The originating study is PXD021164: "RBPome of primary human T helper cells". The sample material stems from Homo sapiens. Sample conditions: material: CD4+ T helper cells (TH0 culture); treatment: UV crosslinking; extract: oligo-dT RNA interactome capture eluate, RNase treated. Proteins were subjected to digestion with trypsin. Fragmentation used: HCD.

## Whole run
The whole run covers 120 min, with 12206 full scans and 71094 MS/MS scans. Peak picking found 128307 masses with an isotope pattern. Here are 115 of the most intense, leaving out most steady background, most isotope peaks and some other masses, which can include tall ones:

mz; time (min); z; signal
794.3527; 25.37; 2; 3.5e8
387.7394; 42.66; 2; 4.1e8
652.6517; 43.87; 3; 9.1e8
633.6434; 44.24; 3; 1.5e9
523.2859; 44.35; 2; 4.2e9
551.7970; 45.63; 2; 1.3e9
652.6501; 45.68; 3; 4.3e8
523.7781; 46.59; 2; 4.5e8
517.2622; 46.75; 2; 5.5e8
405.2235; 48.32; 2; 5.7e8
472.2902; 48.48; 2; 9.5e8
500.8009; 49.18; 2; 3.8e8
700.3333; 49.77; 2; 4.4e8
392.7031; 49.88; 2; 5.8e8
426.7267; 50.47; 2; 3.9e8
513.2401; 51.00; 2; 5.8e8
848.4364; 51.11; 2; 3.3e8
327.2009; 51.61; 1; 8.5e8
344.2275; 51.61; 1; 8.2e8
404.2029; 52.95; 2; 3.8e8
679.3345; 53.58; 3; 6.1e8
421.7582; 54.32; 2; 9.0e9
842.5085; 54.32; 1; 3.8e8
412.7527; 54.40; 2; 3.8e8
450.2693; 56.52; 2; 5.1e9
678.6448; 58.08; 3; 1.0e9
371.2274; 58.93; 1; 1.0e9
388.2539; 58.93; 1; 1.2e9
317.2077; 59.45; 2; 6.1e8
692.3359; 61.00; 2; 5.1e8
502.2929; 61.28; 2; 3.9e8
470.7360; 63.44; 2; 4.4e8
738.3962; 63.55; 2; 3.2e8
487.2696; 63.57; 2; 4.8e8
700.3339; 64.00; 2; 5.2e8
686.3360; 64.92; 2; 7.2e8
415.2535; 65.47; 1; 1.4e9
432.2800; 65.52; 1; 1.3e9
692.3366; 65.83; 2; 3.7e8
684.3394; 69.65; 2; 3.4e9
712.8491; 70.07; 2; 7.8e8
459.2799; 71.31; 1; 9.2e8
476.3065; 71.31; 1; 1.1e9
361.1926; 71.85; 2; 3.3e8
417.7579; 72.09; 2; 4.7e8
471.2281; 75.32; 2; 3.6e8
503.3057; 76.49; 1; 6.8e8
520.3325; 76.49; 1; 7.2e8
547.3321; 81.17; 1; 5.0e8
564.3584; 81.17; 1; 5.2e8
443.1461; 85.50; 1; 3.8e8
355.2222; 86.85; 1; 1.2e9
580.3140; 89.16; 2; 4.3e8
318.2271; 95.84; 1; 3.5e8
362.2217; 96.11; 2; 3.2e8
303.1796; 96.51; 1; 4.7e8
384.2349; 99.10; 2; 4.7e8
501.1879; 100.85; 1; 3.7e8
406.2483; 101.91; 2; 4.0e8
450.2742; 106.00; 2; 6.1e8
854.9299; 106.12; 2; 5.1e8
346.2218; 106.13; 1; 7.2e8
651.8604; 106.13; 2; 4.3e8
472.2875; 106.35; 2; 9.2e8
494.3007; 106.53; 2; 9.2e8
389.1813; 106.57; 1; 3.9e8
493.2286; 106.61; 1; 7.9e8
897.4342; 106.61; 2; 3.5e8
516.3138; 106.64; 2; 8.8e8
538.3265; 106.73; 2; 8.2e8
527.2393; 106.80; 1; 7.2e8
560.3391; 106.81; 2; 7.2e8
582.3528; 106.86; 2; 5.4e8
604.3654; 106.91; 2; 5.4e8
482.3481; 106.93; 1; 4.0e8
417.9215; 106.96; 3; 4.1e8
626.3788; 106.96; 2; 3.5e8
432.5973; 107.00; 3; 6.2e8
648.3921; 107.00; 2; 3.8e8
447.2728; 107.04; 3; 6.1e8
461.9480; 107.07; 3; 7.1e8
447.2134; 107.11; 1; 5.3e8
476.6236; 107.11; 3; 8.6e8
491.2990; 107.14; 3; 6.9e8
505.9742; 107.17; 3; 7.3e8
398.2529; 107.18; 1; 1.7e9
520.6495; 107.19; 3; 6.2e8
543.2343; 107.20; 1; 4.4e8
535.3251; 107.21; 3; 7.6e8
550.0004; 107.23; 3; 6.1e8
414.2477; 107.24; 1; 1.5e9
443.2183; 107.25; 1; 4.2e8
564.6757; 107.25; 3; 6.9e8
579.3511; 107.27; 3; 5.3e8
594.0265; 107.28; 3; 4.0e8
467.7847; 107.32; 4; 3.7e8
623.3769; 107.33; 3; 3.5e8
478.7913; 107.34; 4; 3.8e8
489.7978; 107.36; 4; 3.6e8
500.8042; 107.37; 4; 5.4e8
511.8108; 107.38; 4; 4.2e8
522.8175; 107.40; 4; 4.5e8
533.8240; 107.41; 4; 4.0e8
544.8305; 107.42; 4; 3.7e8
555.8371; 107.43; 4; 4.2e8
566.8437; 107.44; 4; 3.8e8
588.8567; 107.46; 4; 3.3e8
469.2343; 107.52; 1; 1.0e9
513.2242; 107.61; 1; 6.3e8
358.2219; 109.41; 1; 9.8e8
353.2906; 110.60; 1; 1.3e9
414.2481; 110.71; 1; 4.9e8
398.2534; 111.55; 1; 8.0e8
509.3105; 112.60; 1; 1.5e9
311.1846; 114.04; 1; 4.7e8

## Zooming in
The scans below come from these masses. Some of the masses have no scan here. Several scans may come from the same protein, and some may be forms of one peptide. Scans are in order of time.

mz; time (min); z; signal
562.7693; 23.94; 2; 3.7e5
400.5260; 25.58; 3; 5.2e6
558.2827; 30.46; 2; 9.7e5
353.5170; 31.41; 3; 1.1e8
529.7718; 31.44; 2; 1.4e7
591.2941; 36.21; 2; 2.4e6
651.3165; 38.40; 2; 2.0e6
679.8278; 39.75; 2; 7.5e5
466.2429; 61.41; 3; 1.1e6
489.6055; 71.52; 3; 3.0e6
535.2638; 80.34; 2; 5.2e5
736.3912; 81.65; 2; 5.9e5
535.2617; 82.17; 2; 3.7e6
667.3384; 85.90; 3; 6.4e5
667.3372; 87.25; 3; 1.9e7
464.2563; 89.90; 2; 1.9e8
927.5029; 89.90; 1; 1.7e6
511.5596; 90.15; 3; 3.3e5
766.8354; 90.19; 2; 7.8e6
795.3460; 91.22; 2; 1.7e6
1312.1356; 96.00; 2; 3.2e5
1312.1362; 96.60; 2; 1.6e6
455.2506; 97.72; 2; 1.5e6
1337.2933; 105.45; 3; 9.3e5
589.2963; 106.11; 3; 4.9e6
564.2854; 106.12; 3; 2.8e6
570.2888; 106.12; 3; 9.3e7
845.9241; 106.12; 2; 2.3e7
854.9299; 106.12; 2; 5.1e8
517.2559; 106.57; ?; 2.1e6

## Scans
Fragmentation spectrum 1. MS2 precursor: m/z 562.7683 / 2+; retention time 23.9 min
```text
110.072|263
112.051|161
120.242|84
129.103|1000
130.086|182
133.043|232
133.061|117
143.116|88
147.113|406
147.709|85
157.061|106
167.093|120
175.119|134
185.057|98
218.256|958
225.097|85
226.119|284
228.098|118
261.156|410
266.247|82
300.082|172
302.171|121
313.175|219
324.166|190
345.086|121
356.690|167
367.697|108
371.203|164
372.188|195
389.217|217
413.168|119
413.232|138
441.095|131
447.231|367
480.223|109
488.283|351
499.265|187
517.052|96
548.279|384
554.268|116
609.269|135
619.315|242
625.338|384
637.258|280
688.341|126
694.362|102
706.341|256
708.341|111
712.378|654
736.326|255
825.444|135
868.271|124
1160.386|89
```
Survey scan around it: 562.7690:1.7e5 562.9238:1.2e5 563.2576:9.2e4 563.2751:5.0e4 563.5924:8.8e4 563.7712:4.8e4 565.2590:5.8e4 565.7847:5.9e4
Interpretation: D[Dehydrated]SDLSHVQNK
ID confidence: weak
Close rivals: DSD[Dehydrated]LSHVQNK [very weak]; DS[Dehydrated]DLSHVQNK [very weak]
The fragments leave the site open.
Protein: Heterogeneous nuclear ribonucleoprotein Q (SYNCRIP, O60506)
Peak annotations, taking the likeliest candidate:
129.103 → y1-H2O
712.378 → y6
261.156 → y2
147.113 → y1
625.338 → y5
488.283 → y4
637.258 → b6
110.072 → Imm-H
736.326 → b7
313.175 → y5^2
389.217 → y3
372.188 → y3-NH3
324.166 → internal-SHV
130.086 → y1-NH3
300.082 → b3
356.690 → y6^2
371.203 → y3-H2O
413.232 → y7^2
413.168 → b4
157.061 → a2
694.362 → y6-H2O
185.057 → b2
225.097 → internal-SH

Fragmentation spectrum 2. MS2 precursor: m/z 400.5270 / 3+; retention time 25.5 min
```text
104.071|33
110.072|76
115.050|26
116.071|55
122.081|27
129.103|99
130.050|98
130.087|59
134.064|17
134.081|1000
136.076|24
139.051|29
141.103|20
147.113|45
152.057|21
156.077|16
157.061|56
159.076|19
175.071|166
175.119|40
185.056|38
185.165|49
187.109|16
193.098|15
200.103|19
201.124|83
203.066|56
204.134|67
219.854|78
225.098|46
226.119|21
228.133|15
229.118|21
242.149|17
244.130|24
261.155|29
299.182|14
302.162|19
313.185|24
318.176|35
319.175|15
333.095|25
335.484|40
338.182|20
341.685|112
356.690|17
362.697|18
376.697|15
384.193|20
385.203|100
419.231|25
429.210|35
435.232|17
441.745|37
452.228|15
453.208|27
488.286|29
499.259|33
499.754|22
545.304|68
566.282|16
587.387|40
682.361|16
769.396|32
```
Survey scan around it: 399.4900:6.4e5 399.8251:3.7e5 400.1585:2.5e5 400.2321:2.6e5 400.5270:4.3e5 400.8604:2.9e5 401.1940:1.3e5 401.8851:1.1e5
Interpretation: DSDLSH[Carbamidomethyl]VQNK
ID confidence: weak
Close rivals: nothing close
Protein: Heterogeneous nuclear ribonucleoprotein Q (SYNCRIP, O60506), if the peptide is right
Peak annotations:
175.071 → a2
341.685 → y5^2
385.203 → y6^2
129.103 → y1-H2O
110.072 → Imm-H
130.087 → y1-NH3
203.066 → b2
147.113 → y1
185.056 → b2-H2O
441.745 → y7^2
499.259 → y8^2
769.396 → y6
261.155 → y2
488.286 → y4
244.130 → y2-NH3
682.361 → y5

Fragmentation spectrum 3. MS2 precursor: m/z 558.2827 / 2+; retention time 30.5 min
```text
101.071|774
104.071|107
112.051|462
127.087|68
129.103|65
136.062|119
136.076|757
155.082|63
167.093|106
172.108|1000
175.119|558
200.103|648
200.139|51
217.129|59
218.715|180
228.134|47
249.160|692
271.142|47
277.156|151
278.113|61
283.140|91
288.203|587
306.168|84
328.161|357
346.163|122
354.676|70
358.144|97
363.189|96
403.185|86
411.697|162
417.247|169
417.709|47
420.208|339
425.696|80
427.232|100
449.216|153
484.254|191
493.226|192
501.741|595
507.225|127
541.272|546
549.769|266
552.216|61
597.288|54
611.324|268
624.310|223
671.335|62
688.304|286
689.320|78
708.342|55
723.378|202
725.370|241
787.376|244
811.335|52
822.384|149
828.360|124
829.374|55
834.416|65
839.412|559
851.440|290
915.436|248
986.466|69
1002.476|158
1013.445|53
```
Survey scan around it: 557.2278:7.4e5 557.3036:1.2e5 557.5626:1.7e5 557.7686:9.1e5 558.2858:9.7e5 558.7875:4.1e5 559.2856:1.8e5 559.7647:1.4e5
Interpretation: LYNNH[Carbamidomethyl]EIR
ID confidence: strong
Close rivals: nothing close
Protein: Heterogeneous nuclear ribonucleoprotein Q (SYNCRIP, O60506)
Peak annotations:
136.076 → Imm-Y
249.160 → a2
501.741 → y7^2
288.203 → y2
839.412 → y6
175.119 → y1
420.208 → y6^2
611.324 → y4
549.769 → precursor-NH3^2
725.370 → y5
493.226 → y7-NH3^2
417.247 → y3
411.697 → y6-NH3^2
1002.476 → y7
277.156 → b2
822.384 → y6-NH3
828.360 → b6
363.189 → y5^2
306.168 → y4^2
354.676 → y5-NH3^2
278.113 → internal-YN
552.216 → internal-NNH[Carbamidomethyl]E
708.342 → y5-NH3
811.335 → b6-NH3

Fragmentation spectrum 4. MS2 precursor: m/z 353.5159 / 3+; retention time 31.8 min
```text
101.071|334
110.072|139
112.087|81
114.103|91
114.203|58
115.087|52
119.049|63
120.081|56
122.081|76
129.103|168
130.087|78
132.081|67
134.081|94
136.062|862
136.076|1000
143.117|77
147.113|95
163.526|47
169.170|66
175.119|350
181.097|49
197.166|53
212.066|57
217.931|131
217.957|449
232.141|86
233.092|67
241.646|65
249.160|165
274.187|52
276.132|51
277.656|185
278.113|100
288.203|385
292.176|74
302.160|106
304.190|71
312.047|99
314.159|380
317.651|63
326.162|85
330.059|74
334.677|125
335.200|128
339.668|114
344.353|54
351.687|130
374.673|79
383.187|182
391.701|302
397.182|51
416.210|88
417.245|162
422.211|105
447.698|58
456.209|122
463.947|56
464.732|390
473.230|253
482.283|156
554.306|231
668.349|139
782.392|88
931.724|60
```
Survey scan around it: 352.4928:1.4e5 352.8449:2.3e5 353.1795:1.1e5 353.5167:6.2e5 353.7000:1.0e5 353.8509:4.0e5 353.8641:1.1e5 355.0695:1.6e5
Against scan 3, this peptide measures about 57.02 Da lighter. Shared peaks include that scan's y1, y2 and y3. Shifted by that mass, divided by the ion's charge: that scan's y4 to 554.306, y4^2 to 277.656, y5 to 668.349, y5^2 to 334.677, y6 to 782.392.
Interpretation: LYNNHEIR
ID confidence: very strong
Close rivals: nothing close
Protein: Heterogeneous nuclear ribonucleoprotein Q (SYNCRIP, O60506)
Peak annotations:
136.076 → Imm-Y
288.203 → y2
175.119 → y1
391.701 → y6^2
473.230 → y7^2
554.306 → y4
277.656 → y4^2
383.187 → y6-NH3^2
249.160 → a2
417.245 → y3
110.072 → Imm-H
668.349 → y5
334.677 → y5^2
782.392 → y6
326.162 → y5-NH3^2
112.087 → Imm-R-NH3

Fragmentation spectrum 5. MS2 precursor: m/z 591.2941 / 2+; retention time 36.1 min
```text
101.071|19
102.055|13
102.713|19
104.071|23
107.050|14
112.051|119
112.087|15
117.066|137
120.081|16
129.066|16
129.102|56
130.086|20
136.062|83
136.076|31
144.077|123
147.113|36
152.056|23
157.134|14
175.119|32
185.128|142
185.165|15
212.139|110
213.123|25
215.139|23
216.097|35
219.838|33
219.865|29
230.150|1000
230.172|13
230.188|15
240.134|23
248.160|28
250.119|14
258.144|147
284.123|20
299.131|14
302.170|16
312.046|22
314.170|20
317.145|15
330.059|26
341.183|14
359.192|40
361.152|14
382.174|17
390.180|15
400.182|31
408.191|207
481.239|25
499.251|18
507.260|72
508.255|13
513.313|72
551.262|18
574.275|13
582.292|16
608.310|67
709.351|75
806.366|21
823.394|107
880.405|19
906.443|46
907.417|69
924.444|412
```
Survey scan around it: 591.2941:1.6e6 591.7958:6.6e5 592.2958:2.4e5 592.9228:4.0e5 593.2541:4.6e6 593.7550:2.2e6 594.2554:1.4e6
Interpretation: [Carbamidomethyl]-SITNTTVC[Carbamidomethyl]TK
ID confidence: weak
Close rivals: nothing close
Protein: Splicing factor 1 (SF1, Q15637), if the peptide is right
Peak annotations:
230.150 → a2
924.444 → y8
408.191 → y3
258.144 → b2
117.066 → a1
823.394 → y7
709.351 → y6
507.260 → y4
907.417 → y8-NH3
608.310 → y5
129.102 → y1-H2O
906.443 → y8-H2O
359.192 → b3
147.113 → y1
216.097 → internal-TN
248.160 → y2
215.139 → internal-IT
240.134 → b2-H2O
806.366 → y7-NH3
130.086 → y1-NH3
582.292 → precursor-H2O^2
302.170 → internal-TTV
317.145 → internal-TNT
390.180 → y3-H2O
341.183 → b3-H2O
361.152 → internal-TVC[Carbamidomethyl]
574.275 → b5

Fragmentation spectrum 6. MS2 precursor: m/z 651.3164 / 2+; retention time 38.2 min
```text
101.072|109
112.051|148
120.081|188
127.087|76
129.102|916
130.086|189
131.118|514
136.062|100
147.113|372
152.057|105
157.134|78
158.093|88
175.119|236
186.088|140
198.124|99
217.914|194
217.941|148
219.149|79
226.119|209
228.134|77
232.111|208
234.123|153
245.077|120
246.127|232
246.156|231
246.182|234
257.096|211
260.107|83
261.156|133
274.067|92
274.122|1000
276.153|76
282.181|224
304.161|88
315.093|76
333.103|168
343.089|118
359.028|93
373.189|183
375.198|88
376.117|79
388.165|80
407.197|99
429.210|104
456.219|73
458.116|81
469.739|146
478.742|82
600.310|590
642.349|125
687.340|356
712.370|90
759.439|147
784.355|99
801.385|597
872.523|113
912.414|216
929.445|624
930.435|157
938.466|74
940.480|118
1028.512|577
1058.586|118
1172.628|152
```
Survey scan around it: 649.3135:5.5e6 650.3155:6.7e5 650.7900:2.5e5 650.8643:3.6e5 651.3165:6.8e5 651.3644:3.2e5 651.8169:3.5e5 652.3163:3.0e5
Interpretation: LC[Carbamidomethyl]VQNSPQEAR
ID confidence: very strong
Close rivals: nothing close
Protein: Cleavage stimulation factor subunit 2 (CSTF2, P33240)
Peak annotations:
274.122 → b2
929.445 → y8
801.385 → y7
600.310 → y5
1028.512 → y9
687.340 → y6
175.119 → y1
246.127 → a2
246.156 → y2
912.414 → y8-NH3
226.119 → internal-PQ
232.111 → internal-C[Carbamidomethyl]V-CO
373.189 → b3
101.072 → Imm-Q
198.124 → internal-PQ-CO
784.355 → y7-NH3
158.093 → y1-NH3
375.198 → y3
260.107 → internal-C[Carbamidomethyl]V
388.165 → internal-C[Carbamidomethyl]VQ
228.134 → internal-VQ
456.219 → y8-H2O^2
Likely also present: KNADLNAQTVVK [z=2] - y1 147.113, y2 246.182, b4 429.210, y7 759.439, y8 872.523, y10 1058.586, y11 1172.628

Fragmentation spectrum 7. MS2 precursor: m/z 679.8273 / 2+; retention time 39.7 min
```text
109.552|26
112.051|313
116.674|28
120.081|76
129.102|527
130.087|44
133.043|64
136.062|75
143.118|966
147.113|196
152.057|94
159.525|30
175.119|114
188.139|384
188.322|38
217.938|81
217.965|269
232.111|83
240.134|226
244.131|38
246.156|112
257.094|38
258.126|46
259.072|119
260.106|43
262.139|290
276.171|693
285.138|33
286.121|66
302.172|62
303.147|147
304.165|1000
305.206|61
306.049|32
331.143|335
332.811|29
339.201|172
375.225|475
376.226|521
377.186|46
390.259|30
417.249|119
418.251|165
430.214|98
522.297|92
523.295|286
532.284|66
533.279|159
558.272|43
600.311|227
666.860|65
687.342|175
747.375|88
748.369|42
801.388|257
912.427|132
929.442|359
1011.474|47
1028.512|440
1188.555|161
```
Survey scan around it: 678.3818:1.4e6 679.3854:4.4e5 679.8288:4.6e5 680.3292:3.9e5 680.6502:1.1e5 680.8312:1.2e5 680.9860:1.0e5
Relative to scan 6, this peptide measures about 57.02 Da heavier. Recurring here: scan 6's y1, y2, y5, y6, y7, y8 and y9. Moved by the same mass: that scan's b2 to 331.143, b3 to 430.214.
Interpretation: [Carbamidomethyl]-LC[Carbamidomethyl]VQNSPQEAR
ID confidence: strong
Close rivals: nothing close
Protein: Cleavage stimulation factor subunit 2 (CSTF2, P33240)
Peak annotations:
143.118 → a1
1028.512 → y9
929.442 → y8
331.143 → b2
801.388 → y7
600.311 → y5
687.342 → y6
1188.555 → y10
303.147 → a2
912.427 → y8-NH3
175.119 → y1
246.156 → y2
430.214 → b3
133.043 → Imm-C(cam)
1011.474 → y9-NH3
558.272 → b4

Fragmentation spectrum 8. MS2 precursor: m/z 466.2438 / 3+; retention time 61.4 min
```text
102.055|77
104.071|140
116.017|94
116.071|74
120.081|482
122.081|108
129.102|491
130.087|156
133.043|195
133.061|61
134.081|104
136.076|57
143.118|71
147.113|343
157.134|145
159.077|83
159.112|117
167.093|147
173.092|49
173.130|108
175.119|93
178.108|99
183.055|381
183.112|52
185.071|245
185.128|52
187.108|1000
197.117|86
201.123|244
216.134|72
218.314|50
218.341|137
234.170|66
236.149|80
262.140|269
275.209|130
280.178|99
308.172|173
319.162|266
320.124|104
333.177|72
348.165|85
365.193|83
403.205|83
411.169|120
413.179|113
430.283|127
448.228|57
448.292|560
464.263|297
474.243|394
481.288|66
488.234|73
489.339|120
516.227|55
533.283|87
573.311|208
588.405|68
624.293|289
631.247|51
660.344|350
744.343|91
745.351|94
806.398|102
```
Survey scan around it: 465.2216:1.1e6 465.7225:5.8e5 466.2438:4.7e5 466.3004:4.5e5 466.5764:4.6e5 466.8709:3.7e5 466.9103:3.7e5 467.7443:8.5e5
Interpretation: H[Carbamidomethyl]IGVC[Carbamidomethyl]ISVANNR
ID confidence: weak
Close rivals: [Carbamidomethyl]-HIGVC[Carbamidomethyl]ISVANNR [very weak]; [Carbamidomethyl]-HLGVC[Carbamidomethyl]ISVANNR [very weak]
Protein: Heterogeneous nuclear ribonucleoprotein Q (SYNCRIP, O60506) (or a close relative), if the peptide is right
Peak annotations, taking the likeliest candidate:
474.243 → y4
660.344 → y6
464.263 → b4
624.293 → b5
573.311 → y5
133.043 → Imm-C(cam)
308.172 → b2
167.093 → a1
806.398 → b7-H2O
280.178 → a2
175.119 → y1
365.193 → b3
403.205 → y3

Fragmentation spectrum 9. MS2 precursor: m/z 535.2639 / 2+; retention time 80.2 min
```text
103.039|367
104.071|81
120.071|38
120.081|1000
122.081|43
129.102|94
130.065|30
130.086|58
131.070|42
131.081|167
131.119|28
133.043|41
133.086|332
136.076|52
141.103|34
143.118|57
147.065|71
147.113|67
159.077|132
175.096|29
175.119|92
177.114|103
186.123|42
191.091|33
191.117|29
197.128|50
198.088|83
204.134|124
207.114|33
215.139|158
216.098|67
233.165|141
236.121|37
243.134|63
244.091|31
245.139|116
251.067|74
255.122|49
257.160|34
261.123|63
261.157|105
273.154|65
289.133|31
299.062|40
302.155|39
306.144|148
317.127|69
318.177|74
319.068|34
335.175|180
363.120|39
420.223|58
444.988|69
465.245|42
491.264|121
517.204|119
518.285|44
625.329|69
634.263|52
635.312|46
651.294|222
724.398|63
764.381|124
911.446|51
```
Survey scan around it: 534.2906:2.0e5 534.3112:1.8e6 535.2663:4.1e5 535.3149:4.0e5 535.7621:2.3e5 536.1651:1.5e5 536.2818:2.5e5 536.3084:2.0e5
Interpretation: SAFLC[Carbamidomethyl]GVM[Carbamidomethyl]K
ID confidence: moderate
Close rivals: nothing close
Protein: Heterogeneous nuclear ribonucleoprotein Q (SYNCRIP, O60506) (or a close relative), if the peptide is right
Peak annotations:
120.081 → Imm-F
651.294 → y5
335.175 → y2
131.081 → a2
306.144 → b3
159.077 → b2
764.381 → y6
491.264 → y4
129.102 → y1-H2O
317.127 → internal-C[Carbamidomethyl]GV
147.113 → y1
130.086 → y1-NH3
634.263 → y5-NH3
911.446 → y7
133.043 → Imm-C(cam)

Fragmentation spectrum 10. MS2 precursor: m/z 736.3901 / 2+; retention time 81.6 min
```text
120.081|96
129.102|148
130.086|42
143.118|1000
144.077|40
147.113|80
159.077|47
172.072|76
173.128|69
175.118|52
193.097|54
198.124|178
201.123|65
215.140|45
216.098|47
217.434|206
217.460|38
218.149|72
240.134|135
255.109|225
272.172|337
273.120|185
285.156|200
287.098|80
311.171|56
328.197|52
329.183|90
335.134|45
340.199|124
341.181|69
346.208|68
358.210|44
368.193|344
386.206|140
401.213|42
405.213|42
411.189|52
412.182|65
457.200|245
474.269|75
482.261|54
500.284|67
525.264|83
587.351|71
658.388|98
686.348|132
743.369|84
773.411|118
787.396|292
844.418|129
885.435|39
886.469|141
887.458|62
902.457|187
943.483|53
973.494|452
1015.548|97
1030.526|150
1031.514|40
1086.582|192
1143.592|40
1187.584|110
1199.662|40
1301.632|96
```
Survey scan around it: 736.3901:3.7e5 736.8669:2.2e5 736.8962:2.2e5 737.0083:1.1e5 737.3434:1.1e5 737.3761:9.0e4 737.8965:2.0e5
Interpretation: [Carbamidomethyl]-GGTLLSVTGEVEPR
ID confidence: moderate
Close rivals: nothing close
Protein: Cleavage stimulation factor subunit 2 (CSTF2, P33240) (or a close relative), if the peptide is right
Peak annotations:
973.494 → y9
368.193 → b4-H2O
272.172 → y2
787.396 → y7
255.109 → b3-H2O
1086.582 → y10
273.120 → b3
886.469 → y8
386.206 → b4
686.348 → y6
172.072 → b2
500.284 → y4
175.118 → y1
358.210 → a4
401.213 → y3
1199.662 → y11
144.077 → a2

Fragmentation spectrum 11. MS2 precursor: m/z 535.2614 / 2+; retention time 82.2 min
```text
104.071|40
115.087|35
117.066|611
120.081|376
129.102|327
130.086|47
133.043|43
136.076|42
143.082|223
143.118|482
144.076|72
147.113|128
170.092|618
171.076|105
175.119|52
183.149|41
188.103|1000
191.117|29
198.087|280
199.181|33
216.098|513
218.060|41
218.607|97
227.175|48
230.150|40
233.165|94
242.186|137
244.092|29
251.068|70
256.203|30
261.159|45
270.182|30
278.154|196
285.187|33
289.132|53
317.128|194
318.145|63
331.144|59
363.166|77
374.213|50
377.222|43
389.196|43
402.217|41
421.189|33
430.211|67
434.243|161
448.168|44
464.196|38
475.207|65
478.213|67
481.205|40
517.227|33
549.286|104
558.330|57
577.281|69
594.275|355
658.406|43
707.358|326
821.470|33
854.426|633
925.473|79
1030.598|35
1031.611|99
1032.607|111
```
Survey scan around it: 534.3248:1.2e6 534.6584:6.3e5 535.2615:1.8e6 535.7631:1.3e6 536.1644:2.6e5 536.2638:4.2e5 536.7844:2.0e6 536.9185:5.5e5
Interpretation: [Carbamidomethyl]-SAFLC[Carbamidomethyl]GVMK
ID confidence: strong
Close rivals: nothing close
Protein: Heterogeneous nuclear ribonucleoprotein Q (SYNCRIP, O60506) (or a close relative)
Peak annotations:
188.103 → a2
854.426 → y7
117.066 → a1
216.098 → b2
120.081 → Imm-F
594.275 → y5
129.102 → y1-H2O
707.358 → y6
198.087 → b2-H2O
278.154 → y2
317.128 → internal-C[Carbamidomethyl]GV
434.243 → y4
147.113 → y1
233.165 → internal-FL-CO
925.473 → y8
363.166 → b3
430.211 → internal-LC[Carbamidomethyl]GV
478.213 → internal-FLC[Carbamidomethyl]G
331.144 → internal-LC[Carbamidomethyl]G
130.086 → y1-NH3
261.159 → internal-FL
448.168 → internal-C[Carbamidomethyl]GVM
133.043 → Imm-C(cam)
377.222 → y3
218.060 → internal-C[Carbamidomethyl]G
421.189 → internal-FLC[Carbamidomethyl]

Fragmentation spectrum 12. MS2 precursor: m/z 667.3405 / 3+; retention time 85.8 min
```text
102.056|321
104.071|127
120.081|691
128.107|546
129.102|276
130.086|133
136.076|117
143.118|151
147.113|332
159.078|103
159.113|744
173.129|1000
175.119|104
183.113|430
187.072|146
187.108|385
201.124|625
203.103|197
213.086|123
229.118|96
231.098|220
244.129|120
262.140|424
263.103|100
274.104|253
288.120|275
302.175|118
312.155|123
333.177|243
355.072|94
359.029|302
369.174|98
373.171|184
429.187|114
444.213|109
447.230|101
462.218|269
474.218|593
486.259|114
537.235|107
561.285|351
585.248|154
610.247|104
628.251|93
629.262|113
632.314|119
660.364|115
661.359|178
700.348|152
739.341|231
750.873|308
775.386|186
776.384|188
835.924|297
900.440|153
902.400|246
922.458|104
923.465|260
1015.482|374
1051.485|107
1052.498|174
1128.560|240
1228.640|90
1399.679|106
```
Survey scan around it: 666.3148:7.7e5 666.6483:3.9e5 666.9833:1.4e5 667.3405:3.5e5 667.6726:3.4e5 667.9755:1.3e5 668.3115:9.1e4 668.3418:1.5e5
Interpretation: VTEGLTD[Carbamidomethyl]VILYHQPDDK
ID confidence: weak
Close rivals: nothing close
Protein: Heterogeneous nuclear ribonucleoprotein Q (SYNCRIP, O60506), if the peptide is right
Peak annotations:
173.129 → a2
201.124 → b2
474.218 → y4
183.113 → b2-H2O
262.140 → y2
1015.482 → y8
147.113 → y1
102.056 → Imm-E
750.873 → y12^2
835.924 → y14^2
129.102 → y1-H2O
288.120 → internal-TEG
274.104 → internal-TD[Carbamidomethyl]
902.400 → y7
1128.560 → y9
739.341 → y6
231.098 → internal-TE
203.103 → internal-TE-CO
373.171 → internal-TD[Carbamidomethyl]V
585.248 → y5-NH3
900.440 → y15^2
700.348 → y11^2
187.072 → internal-EG
130.086 → y1-NH3
213.086 → internal-PD
312.155 → b3-H2O
244.129 → y2-H2O
302.175 → a3
136.076 → Imm-Y
486.259 → internal-LTD[Carbamidomethyl]V
429.187 → internal-YHQ
1399.679 → y11
159.078 → internal-EG-CO
369.174 → b4-H2O

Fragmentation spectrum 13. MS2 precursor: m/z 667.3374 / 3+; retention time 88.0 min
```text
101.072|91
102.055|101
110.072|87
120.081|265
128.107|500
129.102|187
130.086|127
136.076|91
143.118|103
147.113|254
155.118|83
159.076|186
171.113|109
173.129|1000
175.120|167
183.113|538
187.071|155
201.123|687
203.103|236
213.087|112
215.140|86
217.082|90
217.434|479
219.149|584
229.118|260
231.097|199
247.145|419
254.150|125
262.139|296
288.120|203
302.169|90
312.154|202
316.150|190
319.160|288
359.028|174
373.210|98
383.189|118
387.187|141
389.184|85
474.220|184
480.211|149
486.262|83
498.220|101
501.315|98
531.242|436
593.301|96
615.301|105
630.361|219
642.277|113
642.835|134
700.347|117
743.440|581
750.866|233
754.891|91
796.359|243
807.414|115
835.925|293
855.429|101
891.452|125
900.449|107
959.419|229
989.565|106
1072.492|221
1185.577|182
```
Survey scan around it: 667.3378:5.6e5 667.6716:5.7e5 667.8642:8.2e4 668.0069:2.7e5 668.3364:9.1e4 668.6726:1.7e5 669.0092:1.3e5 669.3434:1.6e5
Interpretation: VTEGLTDVILYHQPD[Carbamidomethyl]DK
ID confidence: very weak
Close rivals: VTEGLTDVILYHQPDD[Carbamidomethyl]K [very weak]; VTEGLTDVILYH[Carbamidomethyl]QPDDK [very weak]
The fragments leave the site open.
Protein: Heterogeneous nuclear ribonucleoprotein Q (SYNCRIP, O60506), if the peptide is right
Peak annotations, taking the likeliest candidate:
173.129 → a2
201.123 → b2
183.113 → b2-H2O
531.242 → y4
262.139 → y2
835.925 → y14^2
147.113 → y1
796.359 → y6
203.103 → internal-TE-CO
750.866 → y12^2
959.419 → y7
1072.492 → y8
288.120 → internal-TEG
312.154 → b3-H2O
231.097 → internal-TE
316.150 → internal-TDV
129.102 → y1-H2O
159.076 → internal-EG-CO
1185.577 → y9
187.071 → internal-EG
480.211 → y7^2
387.187 → b4
642.835 → y10^2
130.086 → y1-NH3
891.452 → y15-H2O^2
700.347 → y11^2
807.414 → y13^2
642.277 → y5-NH3
213.087 → internal-TE-H2O
171.113 → internal-GL
900.449 → y15^2
143.118 → internal-GL-CO
102.055 → Imm-E
593.301 → y9^2
136.076 → Imm-Y
101.072 → Imm-Q
217.082 → internal-TD
302.169 → a3
110.072 → Imm-H
215.140 → internal-LT

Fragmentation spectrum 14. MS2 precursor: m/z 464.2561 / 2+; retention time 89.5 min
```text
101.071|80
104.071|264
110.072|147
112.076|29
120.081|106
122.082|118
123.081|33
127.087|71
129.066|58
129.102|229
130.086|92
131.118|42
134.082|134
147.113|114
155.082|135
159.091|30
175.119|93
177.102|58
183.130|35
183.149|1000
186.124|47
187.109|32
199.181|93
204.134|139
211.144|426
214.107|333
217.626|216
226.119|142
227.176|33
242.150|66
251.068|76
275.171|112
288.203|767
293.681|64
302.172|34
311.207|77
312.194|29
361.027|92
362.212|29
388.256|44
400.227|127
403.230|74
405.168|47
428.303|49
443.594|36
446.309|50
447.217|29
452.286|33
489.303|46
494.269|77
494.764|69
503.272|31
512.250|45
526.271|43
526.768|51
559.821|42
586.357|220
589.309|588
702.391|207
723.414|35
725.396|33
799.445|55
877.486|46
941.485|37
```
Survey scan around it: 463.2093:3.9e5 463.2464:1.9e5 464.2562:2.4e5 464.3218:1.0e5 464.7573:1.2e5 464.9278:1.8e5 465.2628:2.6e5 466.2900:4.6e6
Interpretation: AGPIWDLR
ID confidence: very strong
Close rivals: nothing close
Protein: Heterogeneous nuclear ribonucleoprotein Q (SYNCRIP, O60506) (or a close relative)
Peak annotations:
288.203 → y2
589.309 → y4
702.391 → y5
226.119 → b3
400.227 → y6^2
175.119 → y1
101.071 → a2
403.230 → y3
129.066 → b2
799.445 → y6
512.250 → internal-PIWD
159.091 → Imm-W

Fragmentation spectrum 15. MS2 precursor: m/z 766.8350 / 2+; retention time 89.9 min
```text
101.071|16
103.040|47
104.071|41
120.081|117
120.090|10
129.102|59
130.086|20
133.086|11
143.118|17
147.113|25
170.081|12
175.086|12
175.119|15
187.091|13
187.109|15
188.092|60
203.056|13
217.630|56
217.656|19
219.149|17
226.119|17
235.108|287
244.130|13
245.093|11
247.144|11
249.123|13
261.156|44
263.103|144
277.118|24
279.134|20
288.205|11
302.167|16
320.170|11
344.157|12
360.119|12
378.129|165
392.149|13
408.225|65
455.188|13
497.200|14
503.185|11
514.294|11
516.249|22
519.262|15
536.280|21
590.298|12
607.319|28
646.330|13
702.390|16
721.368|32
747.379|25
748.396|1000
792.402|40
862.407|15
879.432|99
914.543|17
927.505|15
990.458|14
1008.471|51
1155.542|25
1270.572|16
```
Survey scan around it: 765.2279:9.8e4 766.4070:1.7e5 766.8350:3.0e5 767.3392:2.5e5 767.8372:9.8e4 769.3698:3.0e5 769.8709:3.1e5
Interpretation: DFDFESANAQFNK
ID confidence: very strong
Close rivals: nothing close
Protein: Protein LSM14 homolog A (LSM14A, Q8ND56)
Peak annotations:
235.108 → a2
378.129 → b3
263.103 → b2
120.081 → Imm-F
879.432 → y8
408.225 → y3
129.102 → y1-H2O
1008.471 → y9
261.156 → y2
792.402 → y7
721.368 → y6
607.319 → y5
147.113 → y1
1155.542 → y10
277.118 → internal-FE
536.280 → y4
130.086 → y1-NH3
101.071 → Imm-Q
1270.572 → y11
862.407 → y8-NH3
519.262 → y4-NH3
990.458 → y9-H2O
249.123 → internal-FE-CO
244.130 → y2-NH3
344.157 → internal-SANA
360.119 → b3-H2O
590.298 → y5-NH3
245.093 → b2-H2O

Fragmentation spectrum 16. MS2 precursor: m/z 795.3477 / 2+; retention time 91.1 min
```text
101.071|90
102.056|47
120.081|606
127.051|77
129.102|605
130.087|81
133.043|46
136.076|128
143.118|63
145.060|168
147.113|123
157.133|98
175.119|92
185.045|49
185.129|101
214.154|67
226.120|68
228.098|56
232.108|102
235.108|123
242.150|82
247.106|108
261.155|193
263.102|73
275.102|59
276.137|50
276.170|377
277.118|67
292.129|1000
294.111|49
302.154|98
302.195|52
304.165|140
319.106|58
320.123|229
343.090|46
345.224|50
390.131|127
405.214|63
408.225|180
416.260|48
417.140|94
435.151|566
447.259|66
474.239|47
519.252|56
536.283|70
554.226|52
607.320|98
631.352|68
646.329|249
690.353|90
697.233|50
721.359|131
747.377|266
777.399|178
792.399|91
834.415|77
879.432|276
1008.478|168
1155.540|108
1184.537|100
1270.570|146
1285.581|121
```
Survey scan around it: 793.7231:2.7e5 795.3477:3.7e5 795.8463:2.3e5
Interpretation: [Carbamidomethyl]-DFDFESANAQFNK
ID confidence: weak
Close rivals: D[Carbamidomethyl]FDFESANAQFNK [very weak]
The fragments leave the site open.
Protein: Protein LSM14 homolog A (LSM14A, Q8ND56), if the peptide is right
Peak annotations, taking the likeliest candidate:
292.129 → a2
120.081 → Imm-F
129.102 → y1-H2O
435.151 → b3
879.432 → y8
320.123 → b2
261.155 → y2
408.225 → y3
145.060 → a1
1008.478 → y9
1270.570 → y11
721.359 → y6
235.108 → internal-FD-CO
147.113 → y1
1155.540 → y10
607.320 → y5
417.140 → b3-H2O
792.399 → y7
101.071 → Imm-Q
130.087 → y1-NH3
263.102 → internal-FD
536.283 → y4
277.118 → internal-FE
519.252 → y4-NH3
102.056 → Imm-E

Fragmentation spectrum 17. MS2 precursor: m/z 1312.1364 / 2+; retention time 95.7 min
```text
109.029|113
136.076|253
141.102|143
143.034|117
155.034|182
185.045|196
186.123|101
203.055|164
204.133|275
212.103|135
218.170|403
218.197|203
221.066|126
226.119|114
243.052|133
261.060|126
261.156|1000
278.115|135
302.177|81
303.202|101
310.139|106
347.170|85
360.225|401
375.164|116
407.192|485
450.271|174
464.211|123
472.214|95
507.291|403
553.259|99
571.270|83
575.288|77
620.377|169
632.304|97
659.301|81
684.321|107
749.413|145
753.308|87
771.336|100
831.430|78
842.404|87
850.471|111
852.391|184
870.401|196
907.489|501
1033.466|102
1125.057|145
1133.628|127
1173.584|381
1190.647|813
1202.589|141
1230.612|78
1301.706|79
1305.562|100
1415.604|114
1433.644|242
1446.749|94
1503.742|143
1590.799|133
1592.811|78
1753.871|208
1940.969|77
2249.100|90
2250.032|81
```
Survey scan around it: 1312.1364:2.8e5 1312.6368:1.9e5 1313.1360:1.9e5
Interpretation: unassigned

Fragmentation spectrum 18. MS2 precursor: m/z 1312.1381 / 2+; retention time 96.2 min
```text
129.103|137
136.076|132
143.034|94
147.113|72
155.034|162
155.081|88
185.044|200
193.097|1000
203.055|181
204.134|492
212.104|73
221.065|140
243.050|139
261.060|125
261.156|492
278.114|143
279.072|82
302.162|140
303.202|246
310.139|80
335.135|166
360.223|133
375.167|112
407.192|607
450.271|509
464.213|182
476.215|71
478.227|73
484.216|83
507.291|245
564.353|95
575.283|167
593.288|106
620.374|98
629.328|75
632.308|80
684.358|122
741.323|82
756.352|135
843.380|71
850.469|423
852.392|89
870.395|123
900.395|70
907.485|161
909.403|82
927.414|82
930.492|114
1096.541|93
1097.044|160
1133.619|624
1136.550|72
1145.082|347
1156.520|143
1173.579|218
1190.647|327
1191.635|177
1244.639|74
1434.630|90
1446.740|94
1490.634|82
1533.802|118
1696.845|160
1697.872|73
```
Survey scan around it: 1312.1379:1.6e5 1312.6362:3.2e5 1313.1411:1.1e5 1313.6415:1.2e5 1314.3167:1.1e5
Interpretation: no confident match

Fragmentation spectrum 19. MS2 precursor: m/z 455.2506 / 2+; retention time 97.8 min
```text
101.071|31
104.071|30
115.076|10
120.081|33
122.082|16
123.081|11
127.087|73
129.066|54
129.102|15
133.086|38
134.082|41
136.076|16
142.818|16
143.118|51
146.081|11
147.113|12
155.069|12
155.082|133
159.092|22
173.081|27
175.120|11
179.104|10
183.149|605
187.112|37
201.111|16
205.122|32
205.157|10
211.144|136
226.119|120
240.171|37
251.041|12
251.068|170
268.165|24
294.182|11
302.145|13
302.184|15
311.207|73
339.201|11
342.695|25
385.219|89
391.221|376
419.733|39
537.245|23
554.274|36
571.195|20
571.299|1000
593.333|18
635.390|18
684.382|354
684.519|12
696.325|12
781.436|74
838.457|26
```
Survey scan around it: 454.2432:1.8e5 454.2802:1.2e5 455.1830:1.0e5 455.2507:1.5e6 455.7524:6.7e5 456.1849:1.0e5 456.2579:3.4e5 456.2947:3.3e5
Relative to scan 14, the neutral mass is about 18.01 Da lighter. Recurring here: that scan's b2, b3 and y1. Shifted by that mass, divided by the ion's charge: scan 14's y3 to 385.219, y4 to 571.299, y5 to 684.382, y6 to 781.436, y6^2 to 391.221.
Interpretation: AGPIWD[Dehydrated]LR
ID confidence: strong
Close rivals: nothing close
Protein: Heterogeneous nuclear ribonucleoprotein Q (SYNCRIP, O60506) (or a close relative)
Peak annotations:
571.299 → y4
183.149 → internal-PI-CO
391.221 → y6^2
684.382 → y5
211.144 → internal-PI
155.082 → internal-GP
226.119 → b3
385.219 → y3
781.436 → y6
311.207 → a4
127.087 → internal-GP-CO
129.066 → b2
419.733 → y7^2
554.274 → y4-NH3
101.071 → a2
838.457 → y7
342.695 → y5^2
268.165 → internal-GPI
159.092 → Imm-W
339.201 → b4
175.120 → y1

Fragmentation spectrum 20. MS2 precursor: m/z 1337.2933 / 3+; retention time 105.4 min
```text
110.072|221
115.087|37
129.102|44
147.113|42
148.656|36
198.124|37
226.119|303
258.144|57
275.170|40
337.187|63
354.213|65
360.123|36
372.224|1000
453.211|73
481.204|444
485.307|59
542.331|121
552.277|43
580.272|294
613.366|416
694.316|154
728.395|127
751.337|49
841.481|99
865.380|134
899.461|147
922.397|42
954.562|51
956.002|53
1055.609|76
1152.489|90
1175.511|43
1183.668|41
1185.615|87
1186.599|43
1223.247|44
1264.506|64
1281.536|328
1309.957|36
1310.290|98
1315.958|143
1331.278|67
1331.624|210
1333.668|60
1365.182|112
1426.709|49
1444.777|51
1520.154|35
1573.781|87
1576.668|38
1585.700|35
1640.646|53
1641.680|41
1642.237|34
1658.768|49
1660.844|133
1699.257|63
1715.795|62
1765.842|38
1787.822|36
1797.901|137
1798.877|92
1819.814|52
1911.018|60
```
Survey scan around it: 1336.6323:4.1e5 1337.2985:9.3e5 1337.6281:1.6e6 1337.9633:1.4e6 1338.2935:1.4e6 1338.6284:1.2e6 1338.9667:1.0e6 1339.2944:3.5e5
Interpretation: [Acetyl]-ATEHVNGNGTEEPM[Oxidation]DTTSAVIHSENFQTLLDAGLPQK
ID confidence: very strong
Close rivals: nothing close
Protein: Heterogeneous nuclear ribonucleoprotein Q (SYNCRIP, O60506)
Peak annotations:
372.224 → y3
481.204 → b4
613.366 → y6
1281.536 → b12
226.119 → internal-PQ
580.272 → b5
110.072 → Imm-H
1331.624 → precursor-NH3^3
694.316 → b6
899.461 → y16^2
1315.958 → precursor-CH4SO^3
1797.901 → y16
865.380 → b8
1660.844 → y15
728.395 → y7
542.331 → y5
1365.182 → y25^2
841.481 → y8
1152.489 → b11
1185.615 → y22^2
1055.609 → y10
453.211 → a4
1331.278 → precursor-H2O^3
354.213 → y3-H2O
1264.506 → b12-NH3
1699.257 → b31^2
1715.795 → y32^2
485.307 → y4
258.144 → y2-NH3
956.002 → y17^2
1640.646 → b15
1819.814 → b34^2
1444.777 → y13
954.562 → y9
751.337 → b7
1658.768 → y31^2
129.102 → y1-H2O
552.277 → a5
1175.511 → b22^2
922.397 → b9
147.113 → y1
1183.668 → y11
275.170 → y2
198.124 → internal-PQ-CO
360.123 → internal-PM[Oxidation]D
1520.154 → b28-NH3^2

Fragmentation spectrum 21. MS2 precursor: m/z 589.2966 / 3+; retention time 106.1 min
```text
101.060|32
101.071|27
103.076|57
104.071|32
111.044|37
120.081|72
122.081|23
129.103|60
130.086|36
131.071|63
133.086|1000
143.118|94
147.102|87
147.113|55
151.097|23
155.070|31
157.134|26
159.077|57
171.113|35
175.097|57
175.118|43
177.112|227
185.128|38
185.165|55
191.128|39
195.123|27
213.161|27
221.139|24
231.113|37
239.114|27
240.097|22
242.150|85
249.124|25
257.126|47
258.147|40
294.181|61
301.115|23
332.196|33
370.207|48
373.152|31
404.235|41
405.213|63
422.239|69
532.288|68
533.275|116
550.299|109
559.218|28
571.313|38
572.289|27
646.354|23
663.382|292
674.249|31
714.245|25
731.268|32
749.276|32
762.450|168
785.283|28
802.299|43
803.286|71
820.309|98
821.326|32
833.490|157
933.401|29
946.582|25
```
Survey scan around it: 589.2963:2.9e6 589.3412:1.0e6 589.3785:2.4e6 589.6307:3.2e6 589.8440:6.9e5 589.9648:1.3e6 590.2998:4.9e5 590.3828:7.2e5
Interpretation: EFNE[Carbamidomethyl]DGALAVLQQFK
ID confidence: weak
Close rivals: [Carbamidomethyl]-EFNEDGALAVLQQFK [very weak]; EFNED[Carbamidomethyl]GALAVLQQFK [very weak]
The fragments leave the site open.
Protein: Heterogeneous nuclear ribonucleoprotein Q (SYNCRIP, O60506), if the peptide is right
Peak annotations, taking the likeliest candidate:
663.382 → y5
762.450 → y6
833.490 → y7
533.275 → y4-NH3
550.299 → y4
820.309 → b7
242.150 → internal-GAL
120.081 → Imm-F
803.286 → b7-NH3
422.239 → y3
532.288 → y4-H2O
405.213 → y3-NH3
294.181 → y2
129.103 → y1-H2O
147.113 → y1
370.207 → internal-LQQ
802.299 → b7-H2O
130.086 → y1-NH3
332.196 → y5^2
731.268 → b6-H2O
749.276 → b6
373.152 → b3-H2O
674.249 → b5-H2O
933.401 → b8
559.218 → b4-H2O
101.071 → Imm-Q
249.124 → a2
946.582 → y8
646.354 → y5-NH3

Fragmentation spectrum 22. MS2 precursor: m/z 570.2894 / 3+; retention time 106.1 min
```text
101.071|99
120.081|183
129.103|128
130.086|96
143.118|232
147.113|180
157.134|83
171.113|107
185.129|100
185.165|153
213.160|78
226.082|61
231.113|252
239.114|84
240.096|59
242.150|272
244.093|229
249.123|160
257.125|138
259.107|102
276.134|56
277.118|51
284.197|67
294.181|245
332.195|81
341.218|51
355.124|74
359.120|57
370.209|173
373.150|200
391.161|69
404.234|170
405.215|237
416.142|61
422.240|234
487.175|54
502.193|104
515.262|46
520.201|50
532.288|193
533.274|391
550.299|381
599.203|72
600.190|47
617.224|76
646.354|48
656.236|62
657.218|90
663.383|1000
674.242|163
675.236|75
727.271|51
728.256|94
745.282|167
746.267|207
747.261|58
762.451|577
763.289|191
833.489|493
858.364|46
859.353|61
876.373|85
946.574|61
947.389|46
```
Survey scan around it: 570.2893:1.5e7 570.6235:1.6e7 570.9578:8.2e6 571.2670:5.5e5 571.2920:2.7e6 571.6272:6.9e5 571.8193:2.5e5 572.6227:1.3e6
Interpretation: EFNEDGALAVLQQFK
ID confidence: very strong
Close rivals: nothing close
Protein: Heterogeneous nuclear ribonucleoprotein Q (SYNCRIP, O60506)
Peak annotations:
663.383 → y5
762.451 → y6
833.489 → y7
533.274 → y4-NH3
550.299 → y4
242.150 → internal-LQ
294.181 → y2
405.215 → y3-NH3
422.240 → y3
143.118 → internal-AV-CO
244.093 → internal-NE
746.267 → b7-NH3
373.150 → b3-H2O
532.288 → y4-H2O
763.289 → b7
120.081 → Imm-F
147.113 → y1
370.209 → internal-LQQ
745.282 → b7-H2O
674.242 → b6-H2O
249.123 → a2
185.165 → internal-VL-CO
257.125 → internal-QQ
129.103 → y1-H2O
171.113 → internal-AV
502.193 → b4-H2O
259.107 → b2-H2O
185.129 → internal-AL
101.071 → Imm-Q
130.086 → y1-NH3
876.373 → b8
157.134 → internal-AL-CO
332.195 → y5^2
213.160 → internal-VL
617.224 → b5-H2O
391.161 → b3
284.197 → internal-LAV
946.574 → y8
226.082 → internal-NE-H2O
859.353 → b8-NH3
416.142 → internal-NEDG
359.120 → internal-NED
276.134 → internal-QF
277.118 → b2
341.218 → internal-VLQ
520.201 → b4
646.354 → y5-NH3
858.364 → b8-H2O

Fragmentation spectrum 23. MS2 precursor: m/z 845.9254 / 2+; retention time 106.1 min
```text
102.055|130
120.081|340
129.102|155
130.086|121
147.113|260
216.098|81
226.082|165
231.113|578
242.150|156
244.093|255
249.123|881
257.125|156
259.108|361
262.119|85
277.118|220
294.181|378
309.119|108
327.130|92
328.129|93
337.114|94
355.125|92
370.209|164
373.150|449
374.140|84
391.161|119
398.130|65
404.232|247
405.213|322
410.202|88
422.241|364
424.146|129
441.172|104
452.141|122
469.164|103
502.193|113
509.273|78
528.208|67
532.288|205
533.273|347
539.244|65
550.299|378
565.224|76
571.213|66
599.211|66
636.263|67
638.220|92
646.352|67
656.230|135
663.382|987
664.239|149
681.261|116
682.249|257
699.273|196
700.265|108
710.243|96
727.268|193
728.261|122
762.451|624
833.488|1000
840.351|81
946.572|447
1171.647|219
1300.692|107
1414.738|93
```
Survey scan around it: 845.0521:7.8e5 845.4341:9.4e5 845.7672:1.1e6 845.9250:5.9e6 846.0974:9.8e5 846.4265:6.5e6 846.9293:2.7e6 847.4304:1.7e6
Against scan 22, the neutral mass is about 18.01 Da lighter. Shared peaks include scan 22's y1, y2, y3, y4, y5, y6, y7 and y8.
Interpretation: EFNED[Dehydrated]GALAVLQQFK
ID confidence: strong
Close rivals: nothing close
Protein: Heterogeneous nuclear ribonucleoprotein Q (SYNCRIP, O60506)
Peak annotations:
833.488 → y7
663.382 → y5
249.123 → a2
762.451 → y6
373.150 → b3-H2O
946.572 → y8
550.299 → y4
294.181 → y2
422.241 → y3
259.108 → b2-H2O
533.273 → y4-NH3
120.081 → Imm-F
405.213 → y3-NH3
147.113 → y1
244.093 → internal-NE
404.232 → y3-H2O
277.118 → b2
1171.647 → y11
532.288 → y4-H2O
727.268 → b7-H2O
226.082 → internal-D[Dehydrated]GA
370.209 → internal-LQQ
242.150 → internal-LQ
257.125 → internal-QQ
129.102 → y1-H2O
656.230 → b6-H2O
102.055 → a1
130.086 → y1-NH3
391.161 → b3
502.193 → b4-H2O
1300.692 → y12
1414.738 → y13
355.125 → internal-ED[Dehydrated]GA
262.119 → internal-FN
840.351 → b8-H2O
216.098 → internal-NE-CO
646.352 → y5-NH3
599.211 → b5-H2O
398.130 → internal-NED[Dehydrated]G

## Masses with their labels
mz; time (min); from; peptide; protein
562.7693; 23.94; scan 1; D[Dehydrated]SDLSHVQNK (site uncertain); SYNCRIP
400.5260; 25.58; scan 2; DSDLSH[Carbamidomethyl]VQNK (only a guess); SYNCRIP, if the peptide is right
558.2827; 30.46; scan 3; LYNNH[Carbamidomethyl]EIR; SYNCRIP
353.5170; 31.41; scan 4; LYNNHEIR; SYNCRIP
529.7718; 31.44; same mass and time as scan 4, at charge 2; LYNNHEIR; SYNCRIP
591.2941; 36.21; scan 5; [Carbamidomethyl]-SITNTTVC[Carbamidomethyl]TK (only a guess); SF1, if the peptide is right
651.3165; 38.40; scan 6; LC[Carbamidomethyl]VQNSPQEAR; CSTF2
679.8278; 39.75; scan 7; [Carbamidomethyl]-LC[Carbamidomethyl]VQNSPQEAR; CSTF2
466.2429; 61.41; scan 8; H[Carbamidomethyl]IGVC[Carbamidomethyl]ISVANNR (uncertain); SYNCRIP (or a close relative), if the peptide is right
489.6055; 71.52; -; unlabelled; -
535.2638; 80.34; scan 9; SAFLC[Carbamidomethyl]GVM[Carbamidomethyl]K (uncertain); SYNCRIP (or a close relative), if the peptide is right
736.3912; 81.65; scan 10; [Carbamidomethyl]-GGTLLSVTGEVEPR (uncertain); CSTF2 (or a close relative), if the peptide is right
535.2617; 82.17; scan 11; [Carbamidomethyl]-SAFLC[Carbamidomethyl]GVMK; SYNCRIP (or a close relative)
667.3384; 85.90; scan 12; VTEGLTD[Carbamidomethyl]VILYHQPDDK (only a guess); SYNCRIP, if the peptide is right
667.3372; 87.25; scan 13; VTEGLTDVILYHQPD[Carbamidomethyl]DK (only a guess); SYNCRIP, if the peptide is right
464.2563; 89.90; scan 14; AGPIWDLR; SYNCRIP (or a close relative)
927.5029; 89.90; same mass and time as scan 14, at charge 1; AGPIWDLR; SYNCRIP (or a close relative)
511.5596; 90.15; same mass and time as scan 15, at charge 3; DFDFESANAQFNK; LSM14A
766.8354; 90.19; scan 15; DFDFESANAQFNK; LSM14A
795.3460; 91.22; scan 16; [Carbamidomethyl]-DFDFESANAQFNK (only a guess); LSM14A, if the peptide is right
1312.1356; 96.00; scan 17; unlabelled; -
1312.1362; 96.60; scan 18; unlabelled; -
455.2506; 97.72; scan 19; AGPIWD[Dehydrated]LR; SYNCRIP (or a close relative)
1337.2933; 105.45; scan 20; [Acetyl]-ATEHVNGNGTEEPM[Oxidation]DTTSAVIHSENFQTLLDAGLPQK; SYNCRIP
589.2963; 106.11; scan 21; EFNE[Carbamidomethyl]DGALAVLQQFK (only a guess); SYNCRIP, if the peptide is right
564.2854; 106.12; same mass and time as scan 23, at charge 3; EFNED[Dehydrated]GALAVLQQFK; SYNCRIP
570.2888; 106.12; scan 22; EFNEDGALAVLQQFK; SYNCRIP
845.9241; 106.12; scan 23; EFNED[Dehydrated]GALAVLQQFK; SYNCRIP
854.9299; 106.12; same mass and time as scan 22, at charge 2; EFNEDGALAVLQQFK; SYNCRIP
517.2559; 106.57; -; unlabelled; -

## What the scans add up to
- Scans 1, 3, 4, 11, 14, 19, 20, 22 and 23: 6 peptides of Heterogeneous nuclear ribonucleoprotein Q (SYNCRIP, O60506). These scans cover residues 2-38, 67-100, 185-192 and 222-229 of its 623 residues. 2 of the peptides could also come from a close relative. Scans 2, 8, 9, 12, 13 and 21 may belong here too.